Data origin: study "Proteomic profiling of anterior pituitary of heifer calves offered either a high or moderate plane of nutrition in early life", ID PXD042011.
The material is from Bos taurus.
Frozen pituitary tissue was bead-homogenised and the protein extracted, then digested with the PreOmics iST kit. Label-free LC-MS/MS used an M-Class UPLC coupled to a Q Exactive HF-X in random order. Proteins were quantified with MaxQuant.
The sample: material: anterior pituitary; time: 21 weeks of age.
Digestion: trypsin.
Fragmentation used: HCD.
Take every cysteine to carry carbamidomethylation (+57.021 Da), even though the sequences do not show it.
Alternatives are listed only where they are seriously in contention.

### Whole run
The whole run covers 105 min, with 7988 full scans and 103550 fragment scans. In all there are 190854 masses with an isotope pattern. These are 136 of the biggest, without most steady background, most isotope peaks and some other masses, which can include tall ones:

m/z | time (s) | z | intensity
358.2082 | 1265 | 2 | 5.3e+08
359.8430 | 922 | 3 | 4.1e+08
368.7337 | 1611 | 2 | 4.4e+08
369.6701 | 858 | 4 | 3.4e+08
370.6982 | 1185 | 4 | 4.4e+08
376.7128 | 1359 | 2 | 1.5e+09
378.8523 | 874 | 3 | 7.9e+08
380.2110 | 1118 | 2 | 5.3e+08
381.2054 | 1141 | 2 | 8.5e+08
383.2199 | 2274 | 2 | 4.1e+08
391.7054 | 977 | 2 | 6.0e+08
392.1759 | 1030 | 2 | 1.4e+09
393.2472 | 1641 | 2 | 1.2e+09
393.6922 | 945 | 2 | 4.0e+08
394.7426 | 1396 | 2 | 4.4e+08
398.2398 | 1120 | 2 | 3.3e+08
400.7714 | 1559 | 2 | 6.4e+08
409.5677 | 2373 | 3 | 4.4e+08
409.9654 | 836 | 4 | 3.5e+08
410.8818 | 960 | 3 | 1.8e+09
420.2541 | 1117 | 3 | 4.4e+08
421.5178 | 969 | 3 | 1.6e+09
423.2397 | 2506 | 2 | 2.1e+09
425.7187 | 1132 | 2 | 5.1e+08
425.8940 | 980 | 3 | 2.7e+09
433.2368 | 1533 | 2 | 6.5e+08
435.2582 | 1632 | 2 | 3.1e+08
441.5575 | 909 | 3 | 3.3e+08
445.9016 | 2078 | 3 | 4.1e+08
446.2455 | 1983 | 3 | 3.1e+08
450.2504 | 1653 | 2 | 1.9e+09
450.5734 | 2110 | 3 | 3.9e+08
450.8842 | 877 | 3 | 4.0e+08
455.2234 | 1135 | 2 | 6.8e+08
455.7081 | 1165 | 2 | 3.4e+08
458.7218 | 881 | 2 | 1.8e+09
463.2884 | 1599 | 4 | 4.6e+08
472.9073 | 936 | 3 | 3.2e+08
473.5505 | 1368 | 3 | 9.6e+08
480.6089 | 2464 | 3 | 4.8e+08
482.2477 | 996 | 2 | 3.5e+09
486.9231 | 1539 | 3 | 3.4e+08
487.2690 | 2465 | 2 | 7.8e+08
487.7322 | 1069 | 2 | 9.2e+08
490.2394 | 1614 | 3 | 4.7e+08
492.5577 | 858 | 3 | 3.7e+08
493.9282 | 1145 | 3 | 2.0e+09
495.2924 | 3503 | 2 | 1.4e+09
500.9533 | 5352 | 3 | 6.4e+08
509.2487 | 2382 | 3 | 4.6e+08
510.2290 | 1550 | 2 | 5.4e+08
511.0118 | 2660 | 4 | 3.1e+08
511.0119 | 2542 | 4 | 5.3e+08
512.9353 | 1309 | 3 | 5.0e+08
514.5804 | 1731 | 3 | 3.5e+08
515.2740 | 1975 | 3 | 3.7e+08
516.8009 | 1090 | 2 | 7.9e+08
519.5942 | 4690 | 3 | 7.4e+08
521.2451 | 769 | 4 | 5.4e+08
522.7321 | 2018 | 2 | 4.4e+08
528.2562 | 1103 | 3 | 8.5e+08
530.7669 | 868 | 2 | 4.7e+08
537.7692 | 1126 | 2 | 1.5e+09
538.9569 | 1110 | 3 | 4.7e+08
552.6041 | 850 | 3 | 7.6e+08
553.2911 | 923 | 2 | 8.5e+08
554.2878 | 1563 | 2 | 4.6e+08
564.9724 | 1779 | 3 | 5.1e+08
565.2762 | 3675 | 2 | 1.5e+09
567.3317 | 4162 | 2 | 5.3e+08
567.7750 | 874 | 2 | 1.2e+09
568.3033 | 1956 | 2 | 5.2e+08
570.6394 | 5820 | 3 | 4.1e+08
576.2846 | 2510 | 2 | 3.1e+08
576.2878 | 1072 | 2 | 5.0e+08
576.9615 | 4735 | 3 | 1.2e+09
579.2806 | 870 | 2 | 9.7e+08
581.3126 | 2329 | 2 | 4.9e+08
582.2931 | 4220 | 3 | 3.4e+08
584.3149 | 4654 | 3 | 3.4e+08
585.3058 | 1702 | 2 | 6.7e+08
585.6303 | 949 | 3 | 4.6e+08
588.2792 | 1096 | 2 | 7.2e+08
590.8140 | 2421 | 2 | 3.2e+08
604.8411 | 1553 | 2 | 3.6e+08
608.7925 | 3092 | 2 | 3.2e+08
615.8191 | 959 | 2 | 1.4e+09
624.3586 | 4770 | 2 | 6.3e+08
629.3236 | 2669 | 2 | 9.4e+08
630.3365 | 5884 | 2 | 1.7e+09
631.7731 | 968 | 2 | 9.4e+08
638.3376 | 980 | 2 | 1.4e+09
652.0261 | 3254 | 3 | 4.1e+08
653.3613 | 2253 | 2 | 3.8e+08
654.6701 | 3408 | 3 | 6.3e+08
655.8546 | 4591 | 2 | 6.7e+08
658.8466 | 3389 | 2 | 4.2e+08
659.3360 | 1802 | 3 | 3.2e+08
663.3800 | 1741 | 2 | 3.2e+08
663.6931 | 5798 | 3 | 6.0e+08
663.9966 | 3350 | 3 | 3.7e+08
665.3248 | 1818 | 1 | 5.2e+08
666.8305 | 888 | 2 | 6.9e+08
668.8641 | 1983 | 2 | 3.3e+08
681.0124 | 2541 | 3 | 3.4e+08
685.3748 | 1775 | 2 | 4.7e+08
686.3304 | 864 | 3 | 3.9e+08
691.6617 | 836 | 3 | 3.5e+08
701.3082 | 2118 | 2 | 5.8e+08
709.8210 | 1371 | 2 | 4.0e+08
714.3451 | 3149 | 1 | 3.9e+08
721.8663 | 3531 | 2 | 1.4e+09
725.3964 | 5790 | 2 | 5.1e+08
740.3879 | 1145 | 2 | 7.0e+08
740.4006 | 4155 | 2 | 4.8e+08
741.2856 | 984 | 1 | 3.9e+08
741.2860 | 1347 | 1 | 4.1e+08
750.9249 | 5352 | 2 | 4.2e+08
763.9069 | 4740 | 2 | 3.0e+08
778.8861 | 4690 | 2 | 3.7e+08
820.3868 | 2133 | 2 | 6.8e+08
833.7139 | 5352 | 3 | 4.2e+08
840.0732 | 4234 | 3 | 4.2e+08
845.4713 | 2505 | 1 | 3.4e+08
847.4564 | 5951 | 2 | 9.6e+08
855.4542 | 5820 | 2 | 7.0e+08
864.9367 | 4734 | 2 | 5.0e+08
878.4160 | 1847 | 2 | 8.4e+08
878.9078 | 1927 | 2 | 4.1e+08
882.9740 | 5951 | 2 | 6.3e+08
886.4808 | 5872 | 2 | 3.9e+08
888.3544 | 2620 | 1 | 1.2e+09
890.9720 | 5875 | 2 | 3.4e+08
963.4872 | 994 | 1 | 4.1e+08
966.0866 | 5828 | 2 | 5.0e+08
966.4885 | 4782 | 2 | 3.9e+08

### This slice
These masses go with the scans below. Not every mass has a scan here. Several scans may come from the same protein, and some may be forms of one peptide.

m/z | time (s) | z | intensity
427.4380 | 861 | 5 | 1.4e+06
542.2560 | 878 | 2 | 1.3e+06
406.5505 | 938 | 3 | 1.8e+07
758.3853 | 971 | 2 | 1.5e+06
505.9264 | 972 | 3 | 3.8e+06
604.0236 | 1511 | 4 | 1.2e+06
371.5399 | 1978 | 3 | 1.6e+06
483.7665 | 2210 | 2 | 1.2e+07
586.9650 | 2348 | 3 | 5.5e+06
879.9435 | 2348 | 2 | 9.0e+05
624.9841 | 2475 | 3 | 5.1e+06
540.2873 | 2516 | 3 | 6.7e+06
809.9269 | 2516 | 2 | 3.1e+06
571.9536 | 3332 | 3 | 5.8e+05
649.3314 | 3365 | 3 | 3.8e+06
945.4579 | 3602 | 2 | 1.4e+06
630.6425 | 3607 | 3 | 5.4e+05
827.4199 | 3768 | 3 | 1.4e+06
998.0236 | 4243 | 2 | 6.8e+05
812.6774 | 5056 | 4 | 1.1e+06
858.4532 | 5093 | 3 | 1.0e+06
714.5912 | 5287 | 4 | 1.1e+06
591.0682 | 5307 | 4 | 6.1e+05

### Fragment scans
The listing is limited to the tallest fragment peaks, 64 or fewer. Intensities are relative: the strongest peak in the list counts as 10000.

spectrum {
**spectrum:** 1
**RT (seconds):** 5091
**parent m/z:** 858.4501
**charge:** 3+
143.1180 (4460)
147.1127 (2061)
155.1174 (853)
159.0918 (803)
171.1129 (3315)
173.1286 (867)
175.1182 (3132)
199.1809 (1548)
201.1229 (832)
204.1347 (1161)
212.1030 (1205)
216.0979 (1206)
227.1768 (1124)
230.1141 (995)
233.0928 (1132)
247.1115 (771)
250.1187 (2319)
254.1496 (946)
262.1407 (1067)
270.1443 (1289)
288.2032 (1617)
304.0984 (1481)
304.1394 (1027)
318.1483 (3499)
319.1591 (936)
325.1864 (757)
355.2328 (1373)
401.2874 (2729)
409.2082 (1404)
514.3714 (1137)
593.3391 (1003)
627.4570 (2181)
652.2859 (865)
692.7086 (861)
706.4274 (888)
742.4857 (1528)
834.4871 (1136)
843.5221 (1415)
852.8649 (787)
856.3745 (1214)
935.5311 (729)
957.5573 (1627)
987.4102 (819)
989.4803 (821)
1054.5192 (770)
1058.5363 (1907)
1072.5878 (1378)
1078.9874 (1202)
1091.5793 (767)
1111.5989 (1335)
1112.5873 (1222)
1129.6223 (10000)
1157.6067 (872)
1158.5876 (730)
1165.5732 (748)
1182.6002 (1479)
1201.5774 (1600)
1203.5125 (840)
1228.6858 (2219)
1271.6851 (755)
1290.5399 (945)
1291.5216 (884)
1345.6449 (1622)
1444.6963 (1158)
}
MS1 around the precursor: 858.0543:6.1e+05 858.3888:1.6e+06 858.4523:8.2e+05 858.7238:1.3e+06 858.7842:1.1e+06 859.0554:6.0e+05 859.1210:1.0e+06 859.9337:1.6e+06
First choice: AASIIHLGATSCYVGDNTDLIILR
Estimated probability: 99%
From: Adenylosuccinate lyase (ADSL, A3KN12)
Interpreted peaks: 175.12 y1; 288.20 y2; 401.29 y3; 514.37 y4; 627.46 y5; 742.49 y6; 843.52 y7; 957.56 y8; 1072.59 y9; 1129.62 y10; 1228.69 y11; 230.11 b3; 593.34 b6; 706.43 b7; 834.49 b9; 935.53 b10; 1182.60 b12; 1345.64 b13; 1111.60 y10-18; 1112.59 y10-17; 212.10 b3-18; 325.19 b4-18; 143.12 internal-LG-28; 171.11 internal-LG; 173.13 internal-SI-28; 199.18 internal-II-28; 201.12 internal-SI; 216.10 internal-NT; 227.18 internal-II

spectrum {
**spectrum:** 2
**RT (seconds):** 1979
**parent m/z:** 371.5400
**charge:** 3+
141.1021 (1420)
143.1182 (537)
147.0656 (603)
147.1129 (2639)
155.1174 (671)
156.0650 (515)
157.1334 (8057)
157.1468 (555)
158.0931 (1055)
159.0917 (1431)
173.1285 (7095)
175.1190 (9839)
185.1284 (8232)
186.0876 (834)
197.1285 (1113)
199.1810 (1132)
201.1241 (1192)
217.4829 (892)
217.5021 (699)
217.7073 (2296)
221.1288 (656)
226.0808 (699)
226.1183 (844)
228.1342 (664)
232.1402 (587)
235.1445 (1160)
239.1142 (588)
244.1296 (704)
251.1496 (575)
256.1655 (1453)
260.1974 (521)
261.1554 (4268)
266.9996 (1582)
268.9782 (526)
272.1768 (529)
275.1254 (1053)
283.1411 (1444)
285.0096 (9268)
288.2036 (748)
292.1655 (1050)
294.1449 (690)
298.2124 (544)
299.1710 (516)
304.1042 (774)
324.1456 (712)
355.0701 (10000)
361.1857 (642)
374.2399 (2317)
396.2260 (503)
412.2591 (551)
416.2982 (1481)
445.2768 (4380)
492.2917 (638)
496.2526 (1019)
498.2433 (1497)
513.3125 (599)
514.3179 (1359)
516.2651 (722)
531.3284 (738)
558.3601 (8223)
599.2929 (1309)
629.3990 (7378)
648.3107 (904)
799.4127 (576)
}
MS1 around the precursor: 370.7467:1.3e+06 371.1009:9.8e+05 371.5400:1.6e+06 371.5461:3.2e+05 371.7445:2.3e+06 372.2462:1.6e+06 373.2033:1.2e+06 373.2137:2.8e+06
First choice: SILSLTHEGR
Estimated probability: 99%
From: Prostaglandin F2 receptor negative regulator (PTGFRN, F1MT41)
Interpreted peaks: 175.12 y1; 232.14 y2; 361.19 y3; 498.24 y4; 599.29 y5; 799.41 y7; 201.12 b2; 514.32 b5; 158.09 y1-17; 173.13 a2

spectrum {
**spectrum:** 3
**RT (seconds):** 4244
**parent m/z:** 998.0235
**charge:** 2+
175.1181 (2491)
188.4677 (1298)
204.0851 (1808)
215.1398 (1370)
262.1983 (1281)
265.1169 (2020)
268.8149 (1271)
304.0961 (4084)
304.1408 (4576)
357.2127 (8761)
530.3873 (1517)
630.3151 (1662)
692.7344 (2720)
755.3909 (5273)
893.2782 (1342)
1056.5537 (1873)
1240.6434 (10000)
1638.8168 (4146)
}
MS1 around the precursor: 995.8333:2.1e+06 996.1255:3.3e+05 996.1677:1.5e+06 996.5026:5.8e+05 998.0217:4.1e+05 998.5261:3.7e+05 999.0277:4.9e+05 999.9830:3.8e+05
First choice: KLDPDSVPSPIQVIESDR
Estimated probability: 60%
Other contenders: other, probability 40%
From: SEC24 homolog D, COPII coat complex component (SEC24D, F1MV07), if the peptide is right
Interpreted peaks: 175.12 y1; 1056.55 y9; 1240.64 y11; 1638.82 y15; 357.21 b3; 755.39 b7

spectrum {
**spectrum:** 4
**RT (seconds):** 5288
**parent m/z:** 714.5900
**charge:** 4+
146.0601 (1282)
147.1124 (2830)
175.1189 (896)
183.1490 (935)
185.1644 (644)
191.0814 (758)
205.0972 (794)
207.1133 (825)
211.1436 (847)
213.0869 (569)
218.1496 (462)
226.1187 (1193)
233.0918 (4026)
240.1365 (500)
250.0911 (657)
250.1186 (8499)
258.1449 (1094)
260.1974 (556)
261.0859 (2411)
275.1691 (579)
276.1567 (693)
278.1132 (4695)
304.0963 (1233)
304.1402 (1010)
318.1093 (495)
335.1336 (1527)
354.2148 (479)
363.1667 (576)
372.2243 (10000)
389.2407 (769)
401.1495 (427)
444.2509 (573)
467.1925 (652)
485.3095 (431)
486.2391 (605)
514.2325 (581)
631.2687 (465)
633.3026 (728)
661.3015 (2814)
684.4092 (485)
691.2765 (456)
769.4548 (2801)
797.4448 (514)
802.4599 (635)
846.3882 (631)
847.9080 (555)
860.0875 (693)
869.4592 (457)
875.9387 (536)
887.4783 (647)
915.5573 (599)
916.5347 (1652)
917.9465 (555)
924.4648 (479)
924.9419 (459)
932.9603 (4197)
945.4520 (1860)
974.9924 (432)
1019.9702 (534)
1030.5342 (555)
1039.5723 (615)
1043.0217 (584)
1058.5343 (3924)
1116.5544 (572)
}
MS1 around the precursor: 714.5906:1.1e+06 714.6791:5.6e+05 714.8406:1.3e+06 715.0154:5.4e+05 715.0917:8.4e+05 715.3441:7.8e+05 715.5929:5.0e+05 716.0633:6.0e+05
First choice: YNSFQMHLDSQQFLNDLRNDIEK
Estimated probability: 90%
From: SEC24 homolog D, COPII coat complex component (SEC24D, F1MV07)
Interpreted peaks: 147.11 y1; 276.16 y2; 389.24 y3; 887.48 y7; 444.25 y7^2; 1116.55 y9; 917.95 y15^2; 1043.02 y17^2; 860.09 y21^3; 278.11 b2; 258.14 y2-18; 261.09 b2-17; 250.12 a2; 363.17 internal-SFQ

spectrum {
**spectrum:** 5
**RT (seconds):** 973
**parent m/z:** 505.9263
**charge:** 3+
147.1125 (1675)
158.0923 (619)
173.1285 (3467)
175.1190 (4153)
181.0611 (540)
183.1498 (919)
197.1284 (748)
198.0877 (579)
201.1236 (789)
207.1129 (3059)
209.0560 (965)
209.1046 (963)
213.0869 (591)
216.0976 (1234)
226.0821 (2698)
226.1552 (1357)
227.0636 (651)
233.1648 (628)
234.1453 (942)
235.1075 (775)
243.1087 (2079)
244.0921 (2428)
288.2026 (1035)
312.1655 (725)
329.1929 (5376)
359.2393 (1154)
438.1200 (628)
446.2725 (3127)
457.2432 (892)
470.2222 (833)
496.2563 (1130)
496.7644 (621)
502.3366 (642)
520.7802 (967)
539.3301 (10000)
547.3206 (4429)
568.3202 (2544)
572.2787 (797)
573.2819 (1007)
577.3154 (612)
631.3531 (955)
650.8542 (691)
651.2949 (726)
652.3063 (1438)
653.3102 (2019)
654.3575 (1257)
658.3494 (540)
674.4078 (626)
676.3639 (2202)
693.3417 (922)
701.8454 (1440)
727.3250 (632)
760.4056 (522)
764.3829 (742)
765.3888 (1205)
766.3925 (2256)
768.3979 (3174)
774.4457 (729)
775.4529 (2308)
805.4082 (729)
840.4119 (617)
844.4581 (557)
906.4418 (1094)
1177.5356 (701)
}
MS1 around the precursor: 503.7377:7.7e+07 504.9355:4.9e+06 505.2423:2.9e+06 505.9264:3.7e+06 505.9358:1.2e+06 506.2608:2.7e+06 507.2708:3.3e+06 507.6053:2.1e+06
First choice: LPKEDQEETSAIR
Estimated probability: 99%
From: SEC24 homolog D, COPII coat complex component (SEC24D, F1MV07)
Interpreted peaks: 175.12 y1; 288.20 y2; 359.24 y3; 446.27 y4; 547.32 y5; 676.36 y6; 805.41 y7; 1177.54 y10; 701.85 y12^2; 840.41 b7; 158.09 y1-17; 658.35 y6-18; 183.15 a2; 470.22 internal-PKED; 727.33 internal-PKEDQE

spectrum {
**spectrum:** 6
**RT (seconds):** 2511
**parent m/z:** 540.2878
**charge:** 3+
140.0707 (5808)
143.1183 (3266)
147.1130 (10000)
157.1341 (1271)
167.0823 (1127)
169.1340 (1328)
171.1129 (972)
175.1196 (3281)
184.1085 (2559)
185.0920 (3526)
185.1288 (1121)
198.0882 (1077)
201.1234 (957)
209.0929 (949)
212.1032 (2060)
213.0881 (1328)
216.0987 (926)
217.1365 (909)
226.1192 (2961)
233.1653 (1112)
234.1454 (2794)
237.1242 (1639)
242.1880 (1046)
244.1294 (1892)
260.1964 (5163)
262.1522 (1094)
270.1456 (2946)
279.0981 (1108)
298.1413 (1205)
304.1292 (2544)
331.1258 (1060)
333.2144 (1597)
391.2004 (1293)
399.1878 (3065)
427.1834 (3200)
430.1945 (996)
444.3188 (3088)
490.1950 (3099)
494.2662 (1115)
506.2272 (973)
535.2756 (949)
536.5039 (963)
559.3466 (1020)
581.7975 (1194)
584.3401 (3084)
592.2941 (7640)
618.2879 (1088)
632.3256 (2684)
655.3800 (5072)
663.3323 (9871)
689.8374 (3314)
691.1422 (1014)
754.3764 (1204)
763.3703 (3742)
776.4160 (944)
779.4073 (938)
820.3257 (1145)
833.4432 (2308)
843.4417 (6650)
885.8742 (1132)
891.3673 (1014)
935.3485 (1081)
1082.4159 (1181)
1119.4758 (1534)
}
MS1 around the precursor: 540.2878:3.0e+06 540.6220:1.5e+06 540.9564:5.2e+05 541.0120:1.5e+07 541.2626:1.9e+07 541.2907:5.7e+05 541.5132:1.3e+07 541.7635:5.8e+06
First choice: KADIGVAMGIAGSDVSK
Estimated probability: 99%
From: Sodium/potassium-transporting ATPase subunit alpha-1 (ATP1A1, Q08DA1)
Interpreted peaks: 147.11 y1; 234.15 y2; 333.21 y3; 535.28 y5; 592.29 y6; 663.33 y7; 776.42 y8; 833.44 y9; 584.34 b6; 655.38 b7; 843.44 b9; 298.14 b3-17; 198.09 internal-AGS-18; 216.10 internal-AGS; 331.13 internal-AGSD

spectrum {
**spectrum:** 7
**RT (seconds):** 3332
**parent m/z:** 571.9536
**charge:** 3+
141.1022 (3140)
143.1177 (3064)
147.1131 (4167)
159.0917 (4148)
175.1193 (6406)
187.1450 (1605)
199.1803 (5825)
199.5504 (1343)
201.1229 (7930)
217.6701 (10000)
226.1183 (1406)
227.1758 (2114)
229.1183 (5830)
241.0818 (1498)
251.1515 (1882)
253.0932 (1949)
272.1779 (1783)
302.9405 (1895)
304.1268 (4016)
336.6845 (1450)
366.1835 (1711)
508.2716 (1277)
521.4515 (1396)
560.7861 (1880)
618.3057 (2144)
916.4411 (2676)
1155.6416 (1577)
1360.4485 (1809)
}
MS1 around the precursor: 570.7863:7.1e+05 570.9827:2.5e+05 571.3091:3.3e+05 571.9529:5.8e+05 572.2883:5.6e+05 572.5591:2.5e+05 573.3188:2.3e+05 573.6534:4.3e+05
First choice: DLIHDVSFDFHGRR
Estimated probability: 90%
From: Nucleoporin SEH1 (SEH1L, A7YY75)
Interpreted peaks: 175.12 y1; 336.68 y5^2; 560.79 y9^2; 618.31 y10^2; 229.12 b2; 508.27 y4-17; 201.12 a2

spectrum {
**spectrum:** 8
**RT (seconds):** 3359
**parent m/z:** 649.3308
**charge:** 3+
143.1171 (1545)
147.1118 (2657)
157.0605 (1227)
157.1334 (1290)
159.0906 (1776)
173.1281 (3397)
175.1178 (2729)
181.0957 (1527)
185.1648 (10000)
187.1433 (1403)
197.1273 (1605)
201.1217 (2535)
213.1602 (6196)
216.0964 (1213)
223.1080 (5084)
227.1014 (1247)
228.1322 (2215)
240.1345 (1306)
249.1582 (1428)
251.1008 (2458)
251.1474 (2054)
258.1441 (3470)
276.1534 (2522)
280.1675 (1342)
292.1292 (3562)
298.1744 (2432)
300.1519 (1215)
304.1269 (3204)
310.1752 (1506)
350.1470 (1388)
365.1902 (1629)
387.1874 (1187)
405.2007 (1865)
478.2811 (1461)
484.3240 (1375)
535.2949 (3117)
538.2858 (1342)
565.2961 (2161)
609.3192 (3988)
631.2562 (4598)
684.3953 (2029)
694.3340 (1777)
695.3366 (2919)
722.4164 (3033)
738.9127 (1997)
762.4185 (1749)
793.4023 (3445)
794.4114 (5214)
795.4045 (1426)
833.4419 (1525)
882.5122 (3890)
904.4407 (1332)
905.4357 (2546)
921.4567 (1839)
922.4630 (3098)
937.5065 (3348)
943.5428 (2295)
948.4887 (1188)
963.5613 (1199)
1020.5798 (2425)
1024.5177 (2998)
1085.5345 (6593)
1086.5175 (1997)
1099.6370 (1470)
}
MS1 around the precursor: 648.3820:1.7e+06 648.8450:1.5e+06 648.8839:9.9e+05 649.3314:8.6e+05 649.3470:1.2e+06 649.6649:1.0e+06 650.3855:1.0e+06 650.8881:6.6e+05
First choice: IHNLGLNCSSQLADLYK
Estimated probability: 99%
From: SEC24 homolog D, COPII coat complex component (SEC24D, F1MV07)
Interpreted peaks: 147.11 y1; 310.18 y2; 538.29 y4; 609.32 y5; 722.42 y6; 937.51 y8; 1024.52 y9; 251.15 b2; 365.19 b3; 478.28 b4; 535.29 b5; 762.42 b7; 922.46 b8; 833.44 y7-17; 904.44 b8-18; 905.44 b8-17; 300.15 internal-LAD
Probably mixed in: VLYQVEGFVDK (2+, m/z 648.84): 213.16 b2; 565.30 y5; 694.33 y6; 793.40 y7; 921.46 y8

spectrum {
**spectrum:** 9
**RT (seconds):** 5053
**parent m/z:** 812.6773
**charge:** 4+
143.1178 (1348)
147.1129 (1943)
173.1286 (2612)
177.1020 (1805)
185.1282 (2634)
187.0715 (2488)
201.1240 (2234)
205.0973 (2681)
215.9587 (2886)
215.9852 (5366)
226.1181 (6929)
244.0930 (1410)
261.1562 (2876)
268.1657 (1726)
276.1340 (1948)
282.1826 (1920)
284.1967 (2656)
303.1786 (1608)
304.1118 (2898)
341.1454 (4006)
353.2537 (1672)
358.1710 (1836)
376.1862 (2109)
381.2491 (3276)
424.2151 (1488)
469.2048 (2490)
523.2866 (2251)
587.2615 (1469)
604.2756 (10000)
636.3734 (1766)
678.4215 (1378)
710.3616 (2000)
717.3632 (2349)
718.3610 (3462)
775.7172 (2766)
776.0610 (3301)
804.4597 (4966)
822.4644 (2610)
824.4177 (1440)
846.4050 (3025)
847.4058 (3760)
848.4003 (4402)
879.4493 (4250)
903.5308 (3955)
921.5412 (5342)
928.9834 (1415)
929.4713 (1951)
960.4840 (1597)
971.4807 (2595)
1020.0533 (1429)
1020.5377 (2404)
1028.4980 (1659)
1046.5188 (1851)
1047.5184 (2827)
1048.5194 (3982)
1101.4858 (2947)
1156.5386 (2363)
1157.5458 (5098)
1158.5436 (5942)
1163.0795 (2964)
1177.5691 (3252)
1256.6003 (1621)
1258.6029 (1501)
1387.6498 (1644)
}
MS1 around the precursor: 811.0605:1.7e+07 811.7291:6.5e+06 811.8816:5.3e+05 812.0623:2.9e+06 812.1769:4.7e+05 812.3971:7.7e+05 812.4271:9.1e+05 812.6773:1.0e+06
First choice: LPAVPTVGSVPQDQVSNMSITERLEHALEK picked at isotope +2
Estimated probability: 90%
From: Lipopolysaccharide-responsive and beige-like anchor protein (LRBA, A0A3Q1MGD3)
Interpreted peaks: 147.11 y1; 879.45 y15^2; 928.98 y16^2; 1163.08 y20^2; 775.72 y20^3; 282.18 b3; 381.25 b4; 678.42 b7; 822.46 b9; 921.54 b10; 929.47 b26^3; 804.46 b9-18; 903.53 b10-18; 353.25 a4; 268.17 internal-PAV; 341.15 internal-PQD; 469.20 internal-PQDQ

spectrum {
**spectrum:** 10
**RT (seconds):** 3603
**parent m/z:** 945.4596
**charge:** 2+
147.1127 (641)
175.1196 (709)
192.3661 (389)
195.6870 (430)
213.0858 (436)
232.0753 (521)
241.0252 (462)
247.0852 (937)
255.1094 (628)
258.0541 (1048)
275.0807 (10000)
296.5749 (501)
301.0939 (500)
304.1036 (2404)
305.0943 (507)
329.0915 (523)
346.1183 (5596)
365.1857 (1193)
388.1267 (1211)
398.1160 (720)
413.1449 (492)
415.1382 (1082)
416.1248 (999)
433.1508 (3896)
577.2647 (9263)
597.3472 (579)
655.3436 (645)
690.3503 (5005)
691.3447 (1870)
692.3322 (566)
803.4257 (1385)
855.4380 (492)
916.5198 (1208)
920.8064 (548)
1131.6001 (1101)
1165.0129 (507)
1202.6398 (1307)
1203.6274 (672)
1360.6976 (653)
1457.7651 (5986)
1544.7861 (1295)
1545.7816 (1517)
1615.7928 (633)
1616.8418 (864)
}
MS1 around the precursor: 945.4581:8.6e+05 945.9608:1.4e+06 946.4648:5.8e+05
First choice: NCASPSAASQLILPDSMK
Estimated probability: 99%
From: SEC24 homolog D, COPII coat complex component (SEC24D, F1MV07)
Interpreted peaks: 147.11 y1; 365.19 y3; 577.26 y5; 690.35 y6; 803.43 y7; 916.52 y8; 1131.60 y10; 1202.64 y11; 1360.70 y13; 1457.77 y14; 1544.79 y15; 275.08 b2; 346.12 b3; 433.15 b4; 258.05 b2-17; 329.09 b3-17; 415.14 b4-18; 416.12 b4-17; 247.09 a2; 213.09 internal-PD; 232.08 internal-CA; 1545.78 y15 13C

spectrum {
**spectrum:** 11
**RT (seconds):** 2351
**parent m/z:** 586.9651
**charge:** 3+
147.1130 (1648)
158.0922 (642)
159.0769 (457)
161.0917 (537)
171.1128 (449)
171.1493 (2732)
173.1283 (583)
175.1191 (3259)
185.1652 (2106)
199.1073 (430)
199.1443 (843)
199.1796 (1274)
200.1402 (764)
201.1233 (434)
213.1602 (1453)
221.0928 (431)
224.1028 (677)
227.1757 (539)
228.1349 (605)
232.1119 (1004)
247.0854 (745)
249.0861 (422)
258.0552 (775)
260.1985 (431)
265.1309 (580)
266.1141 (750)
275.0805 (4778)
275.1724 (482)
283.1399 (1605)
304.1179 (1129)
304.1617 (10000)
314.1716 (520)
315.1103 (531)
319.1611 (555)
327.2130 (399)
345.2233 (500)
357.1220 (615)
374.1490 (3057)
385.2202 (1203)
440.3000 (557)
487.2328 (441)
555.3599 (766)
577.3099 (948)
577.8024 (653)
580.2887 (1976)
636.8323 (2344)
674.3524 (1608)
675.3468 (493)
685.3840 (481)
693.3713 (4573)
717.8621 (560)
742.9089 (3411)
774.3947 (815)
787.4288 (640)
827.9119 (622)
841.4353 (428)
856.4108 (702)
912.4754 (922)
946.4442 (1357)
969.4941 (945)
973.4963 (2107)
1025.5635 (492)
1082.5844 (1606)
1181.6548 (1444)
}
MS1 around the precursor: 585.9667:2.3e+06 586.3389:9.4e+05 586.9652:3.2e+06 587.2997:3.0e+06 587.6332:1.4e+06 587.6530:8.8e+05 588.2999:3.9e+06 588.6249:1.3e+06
First choice: NCVLLGRPEISTDER
Estimated probability: 99%
From: SEC24 homolog D, COPII coat complex component (SEC24D, F1MV07)
Interpreted peaks: 175.12 y1; 304.16 y2; 946.44 y8; 580.29 y10^2; 636.83 y11^2; 693.37 y12^2; 742.91 y13^2; 275.08 b2; 374.15 b3; 487.23 b4; 158.09 y1-17; 258.06 b2-17; 357.12 b3-17; 247.09 a2; 171.11 internal-LG; 173.13 internal-IS-28; 185.17 internal-VL-28; 199.18 internal-LL-28; 201.12 internal-IS; 213.16 internal-VL; 227.18 internal-LL; 327.21 internal-LGR; 440.30 internal-LLGR
Probably mixed in: VVDALGNAIDGK (2+, m/z 586.32): 147.11 y1; 199.14 b2; 314.17 b3; 319.16 y3; 787.43 y8; 973.50 y10

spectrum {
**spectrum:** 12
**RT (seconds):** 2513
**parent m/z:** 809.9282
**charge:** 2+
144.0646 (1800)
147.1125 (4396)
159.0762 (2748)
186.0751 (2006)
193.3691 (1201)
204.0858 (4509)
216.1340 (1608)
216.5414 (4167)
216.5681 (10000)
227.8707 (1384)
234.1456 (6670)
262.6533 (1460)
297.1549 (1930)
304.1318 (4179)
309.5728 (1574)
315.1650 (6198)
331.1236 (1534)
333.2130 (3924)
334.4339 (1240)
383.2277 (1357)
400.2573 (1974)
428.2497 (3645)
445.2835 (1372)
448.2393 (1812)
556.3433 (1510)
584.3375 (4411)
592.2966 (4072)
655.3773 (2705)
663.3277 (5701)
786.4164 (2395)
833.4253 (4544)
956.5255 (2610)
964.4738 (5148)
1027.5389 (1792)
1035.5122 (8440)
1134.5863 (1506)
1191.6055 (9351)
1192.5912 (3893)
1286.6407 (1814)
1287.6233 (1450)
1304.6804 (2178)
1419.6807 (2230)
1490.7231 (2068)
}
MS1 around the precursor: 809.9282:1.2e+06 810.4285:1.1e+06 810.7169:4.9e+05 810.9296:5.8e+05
The same neutral mass as scan 6, in a different charge state and at about the same time. Recurring here: scan 6's b6, b7, y1, y2, y3, y6, y7 and y9.
First choice: KADIGVAMGIAGSDVSK
Estimated probability: 99%
From: Sodium/potassium-transporting ATPase subunit alpha-1 (ATP1A1, Q08DA1)
Interpreted peaks: 147.11 y1; 234.15 y2; 333.21 y3; 448.24 y4; 592.30 y6; 663.33 y7; 833.43 y9; 964.47 y10; 1035.51 y11; 1134.59 y12; 1191.61 y13; 1304.68 y14; 315.17 b3; 428.25 b4; 584.34 b6; 655.38 b7; 786.42 b8; 956.53 b10; 1286.64 b14; 216.13 y2-18; 297.15 b3-18; 400.26 a4; 556.34 a6; 331.12 internal-AGSD

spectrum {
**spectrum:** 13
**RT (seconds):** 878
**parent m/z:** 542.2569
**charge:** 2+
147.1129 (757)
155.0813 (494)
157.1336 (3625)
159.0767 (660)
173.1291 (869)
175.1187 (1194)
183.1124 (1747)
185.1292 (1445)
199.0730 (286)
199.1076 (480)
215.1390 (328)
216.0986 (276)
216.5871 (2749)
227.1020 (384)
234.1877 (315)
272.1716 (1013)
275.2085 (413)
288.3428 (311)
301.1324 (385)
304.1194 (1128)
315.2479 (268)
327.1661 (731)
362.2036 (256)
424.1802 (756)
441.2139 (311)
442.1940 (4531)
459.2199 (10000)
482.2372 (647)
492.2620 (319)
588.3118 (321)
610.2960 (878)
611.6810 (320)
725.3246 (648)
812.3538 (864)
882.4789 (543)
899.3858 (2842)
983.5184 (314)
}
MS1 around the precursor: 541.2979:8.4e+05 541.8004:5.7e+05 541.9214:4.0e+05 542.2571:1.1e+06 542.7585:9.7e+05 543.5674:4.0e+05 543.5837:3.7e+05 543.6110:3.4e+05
First choice: ALSSDQGSYR
Estimated probability: 99%
From: Prostaglandin F2 receptor negative regulator (PTGFRN, F1MT41)
Interpreted peaks: 175.12 y1; 482.24 y4; 610.30 y5; 725.32 y6; 812.35 y7; 899.39 y8; 185.13 b2; 157.13 a2

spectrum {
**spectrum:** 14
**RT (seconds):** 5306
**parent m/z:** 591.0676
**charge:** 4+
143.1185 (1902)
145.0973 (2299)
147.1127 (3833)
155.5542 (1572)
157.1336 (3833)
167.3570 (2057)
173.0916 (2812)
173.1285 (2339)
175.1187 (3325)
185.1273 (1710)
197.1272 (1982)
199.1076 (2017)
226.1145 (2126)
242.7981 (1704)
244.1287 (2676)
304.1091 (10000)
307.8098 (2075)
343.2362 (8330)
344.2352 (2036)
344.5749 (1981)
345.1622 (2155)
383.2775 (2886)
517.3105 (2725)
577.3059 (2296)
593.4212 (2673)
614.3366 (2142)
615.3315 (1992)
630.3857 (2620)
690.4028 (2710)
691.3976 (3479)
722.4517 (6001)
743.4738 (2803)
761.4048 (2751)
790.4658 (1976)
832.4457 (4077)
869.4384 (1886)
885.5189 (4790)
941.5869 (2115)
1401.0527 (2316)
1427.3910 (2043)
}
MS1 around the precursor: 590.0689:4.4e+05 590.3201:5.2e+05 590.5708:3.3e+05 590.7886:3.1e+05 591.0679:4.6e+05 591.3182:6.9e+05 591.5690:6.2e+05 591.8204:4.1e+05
First choice: LRLPLEYMAICALCAKDPVK
Estimated probability: 90%
From: PDS5 cohesin associated factor B (PDS5B, F1N7G8)
Interpreted peaks: 147.11 y1; 343.24 y3; 383.28 b3; 593.42 b5; 722.45 b6; 885.52 b7; 345.16 internal-AIC
Probably mixed in: RNPFVFAPTLLTVAAR (3+, m/z 591.68): 175.12 y1; 517.31 y5; 743.47 y7; 761.40 b6; 832.45 b7

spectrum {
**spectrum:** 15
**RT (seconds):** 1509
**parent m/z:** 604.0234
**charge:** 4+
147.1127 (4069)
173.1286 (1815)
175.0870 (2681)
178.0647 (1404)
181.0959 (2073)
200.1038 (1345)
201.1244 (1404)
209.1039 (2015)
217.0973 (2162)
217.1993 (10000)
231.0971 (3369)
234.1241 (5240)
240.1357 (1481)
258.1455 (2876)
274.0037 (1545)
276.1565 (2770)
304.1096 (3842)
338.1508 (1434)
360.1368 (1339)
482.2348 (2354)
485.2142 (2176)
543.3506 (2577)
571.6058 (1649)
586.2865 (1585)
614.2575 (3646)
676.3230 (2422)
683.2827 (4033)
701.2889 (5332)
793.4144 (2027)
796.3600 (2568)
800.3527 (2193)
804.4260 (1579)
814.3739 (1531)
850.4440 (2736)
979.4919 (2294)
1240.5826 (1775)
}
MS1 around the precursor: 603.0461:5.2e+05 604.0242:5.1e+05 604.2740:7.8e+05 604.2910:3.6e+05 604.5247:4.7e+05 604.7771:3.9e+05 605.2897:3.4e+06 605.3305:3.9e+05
First choice: HAEFESLCAQYSADKREDEK
Estimated probability: 99%
From: Lipopolysaccharide-responsive and beige-like anchor protein (LRBA, A0A3Q1MGD3)
Interpreted peaks: 147.11 y1; 276.16 y2; 676.32 y5; 804.43 y6; 1240.58 y10; 800.35 y13^2; 571.61 y14^3; 209.10 b2; 338.15 b3; 485.21 b4; 614.26 b5; 701.29 b6; 814.37 b7; 258.15 y2-18; 683.28 b6-18; 796.36 b7-18; 173.13 internal-SL-28; 200.10 internal-AQ; 201.12 internal-SL; 360.14 internal-CAQ

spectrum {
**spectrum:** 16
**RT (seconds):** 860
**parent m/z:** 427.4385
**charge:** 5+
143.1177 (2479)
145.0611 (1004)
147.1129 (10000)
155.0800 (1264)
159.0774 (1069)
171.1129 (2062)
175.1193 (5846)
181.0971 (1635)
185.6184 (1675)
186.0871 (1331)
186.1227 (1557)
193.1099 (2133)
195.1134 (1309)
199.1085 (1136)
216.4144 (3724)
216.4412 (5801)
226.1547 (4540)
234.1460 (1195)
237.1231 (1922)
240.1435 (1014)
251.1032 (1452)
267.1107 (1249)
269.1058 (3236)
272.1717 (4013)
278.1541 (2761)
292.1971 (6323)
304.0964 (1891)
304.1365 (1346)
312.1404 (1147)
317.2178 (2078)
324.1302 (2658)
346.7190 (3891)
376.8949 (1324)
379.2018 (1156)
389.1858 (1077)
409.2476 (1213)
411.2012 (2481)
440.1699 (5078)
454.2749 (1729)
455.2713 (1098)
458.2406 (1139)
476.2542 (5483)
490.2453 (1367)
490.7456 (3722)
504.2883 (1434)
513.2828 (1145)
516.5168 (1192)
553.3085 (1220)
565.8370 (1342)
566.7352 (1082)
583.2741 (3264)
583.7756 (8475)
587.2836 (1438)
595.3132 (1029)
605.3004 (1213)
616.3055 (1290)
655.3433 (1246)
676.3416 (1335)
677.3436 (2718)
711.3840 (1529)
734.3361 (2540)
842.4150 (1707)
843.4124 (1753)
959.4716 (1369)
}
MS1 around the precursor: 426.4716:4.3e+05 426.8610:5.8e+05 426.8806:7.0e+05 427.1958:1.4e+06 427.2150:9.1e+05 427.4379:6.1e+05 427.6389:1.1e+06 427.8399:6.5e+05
First choice: RGRPPKPLGGGTPKEEPTMK
Estimated probability: 99%
From: PDS5 cohesin associated factor B (PDS5B, F1N7G8)
Interpreted peaks: 147.11 y1; 278.15 y2; 379.20 y3; 476.25 y4; 605.30 y5; 734.34 y6; 616.31 y12^2; 411.20 y12^3; 185.62 b3^2; 234.15 b4^2; 346.72 b6^2; 553.31 b16^3; 181.10 y3-18^2; 458.24 y4-18; 587.28 y5-18
Probably mixed in: IGEHMQEHGIK (3+, m/z 426.88): 171.11 b2; 317.22 y3; 454.27 y4; 711.38 y6; 842.42 y7

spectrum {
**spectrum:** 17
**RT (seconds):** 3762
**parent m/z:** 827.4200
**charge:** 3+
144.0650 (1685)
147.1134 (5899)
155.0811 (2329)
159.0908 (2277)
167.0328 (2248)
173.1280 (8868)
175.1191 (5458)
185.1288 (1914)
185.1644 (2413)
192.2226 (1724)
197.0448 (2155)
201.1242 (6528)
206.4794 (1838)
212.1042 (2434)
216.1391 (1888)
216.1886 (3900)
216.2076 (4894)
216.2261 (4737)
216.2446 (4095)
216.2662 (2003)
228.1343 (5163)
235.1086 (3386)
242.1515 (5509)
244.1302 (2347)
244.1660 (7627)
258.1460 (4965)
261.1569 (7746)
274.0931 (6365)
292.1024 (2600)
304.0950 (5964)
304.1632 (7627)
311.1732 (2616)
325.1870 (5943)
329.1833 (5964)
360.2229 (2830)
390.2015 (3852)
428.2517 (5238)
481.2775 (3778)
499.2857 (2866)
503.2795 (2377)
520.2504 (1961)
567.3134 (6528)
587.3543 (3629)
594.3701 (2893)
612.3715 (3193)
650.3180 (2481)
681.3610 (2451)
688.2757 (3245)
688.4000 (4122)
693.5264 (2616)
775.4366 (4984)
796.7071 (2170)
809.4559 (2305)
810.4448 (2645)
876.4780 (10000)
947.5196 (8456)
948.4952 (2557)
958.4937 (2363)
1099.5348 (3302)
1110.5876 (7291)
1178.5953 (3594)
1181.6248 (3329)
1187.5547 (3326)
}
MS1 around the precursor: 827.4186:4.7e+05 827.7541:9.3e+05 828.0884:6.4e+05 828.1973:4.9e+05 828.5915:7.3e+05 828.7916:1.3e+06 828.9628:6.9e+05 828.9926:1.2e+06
First choice: TVGAVALDCQGNLAYATSTGGIVNK
Estimated probability: 99%
From: Isoaspartyl peptidase/L-asparaginase (ASRGL1, Q32LE5)
Interpreted peaks: 147.11 y1; 261.16 y2; 360.22 y3; 587.35 y6; 688.40 y7; 775.44 y8; 876.48 y9; 947.52 y10; 1110.59 y11; 1181.62 y12; 201.12 b2; 258.15 b3; 329.18 b4; 428.25 b5; 499.29 b6; 612.37 b7; 244.13 y2-17; 311.17 b4-18; 481.28 b6-18; 594.37 b7-18; 173.13 a2; 185.13 internal-AL; 228.13 internal-NL; 235.11 internal-AY; 242.15 internal-AVA

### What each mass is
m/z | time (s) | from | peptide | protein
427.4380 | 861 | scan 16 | RGRPPKPLGGGTPKEEPTMK | PDS5B
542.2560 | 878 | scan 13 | ALSSDQGSYR | PTGFRN
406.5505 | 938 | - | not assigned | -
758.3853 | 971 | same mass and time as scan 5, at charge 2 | LPKEDQEETSAIR | SEC24D
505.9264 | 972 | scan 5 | LPKEDQEETSAIR | SEC24D
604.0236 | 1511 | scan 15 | HAEFESLCAQYSADKREDEK | LRBA
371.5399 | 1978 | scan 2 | SILSLTHEGR | PTGFRN
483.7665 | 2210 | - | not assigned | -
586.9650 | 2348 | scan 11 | NCVLLGRPEISTDER | SEC24D
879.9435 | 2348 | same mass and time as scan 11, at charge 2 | NCVLLGRPEISTDER | SEC24D
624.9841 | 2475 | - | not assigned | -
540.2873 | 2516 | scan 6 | KADIGVAMGIAGSDVSK | ATP1A1
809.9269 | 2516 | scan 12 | KADIGVAMGIAGSDVSK | ATP1A1
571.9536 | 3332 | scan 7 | DLIHDVSFDFHGRR | SEH1L
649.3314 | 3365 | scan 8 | IHNLGLNCSSQLADLYK | SEC24D
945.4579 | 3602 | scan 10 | NCASPSAASQLILPDSMK | SEC24D
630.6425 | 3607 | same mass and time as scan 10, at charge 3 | NCASPSAASQLILPDSMK | SEC24D
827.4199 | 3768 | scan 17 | TVGAVALDCQGNLAYATSTGGIVNK | ASRGL1
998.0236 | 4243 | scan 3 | KLDPDSVPSPIQVIESDR (uncertain) | SEC24D, if the peptide is right
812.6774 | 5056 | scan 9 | LPAVPTVGSVPQDQVSNMSITERLEHALEK picked at isotope +2 | LRBA
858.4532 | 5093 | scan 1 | AASIIHLGATSCYVGDNTDLIILR | ADSL
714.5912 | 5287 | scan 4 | YNSFQMHLDSQQFLNDLRNDIEK | SEC24D
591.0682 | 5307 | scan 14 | LRLPLEYMAICALCAKDPVK | PDS5B

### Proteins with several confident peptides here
- Scans 2 and 13: 2 peptides of Prostaglandin F2 receptor negative regulator (PTGFRN, F1MT41). These scans cover residues 195-204 and 237-246 of its 879 residues.
- Scans 4, 5, 8, 10 and 11: 5 peptides of SEC24 homolog D, COPII coat complex component (SEC24D, F1MV07). These scans cover residues 473-485, 662-684, 763-779, 824-841 and 853-867 of its 1033 residues. Scan 3 may belong here too.
- Scans 9 and 15: 2 peptides of Lipopolysaccharide-responsive and beige-like anchor protein (LRBA, A0A3Q1MGD3). These scans cover residues 1777-1806 and 1914-1933 of its 2857 residues.
- Scans 14 and 16: 2 peptides of PDS5 cohesin associated factor B (PDS5B, F1N7G8). These scans cover residues 933-952 and 1290-1309 of its 1449 residues.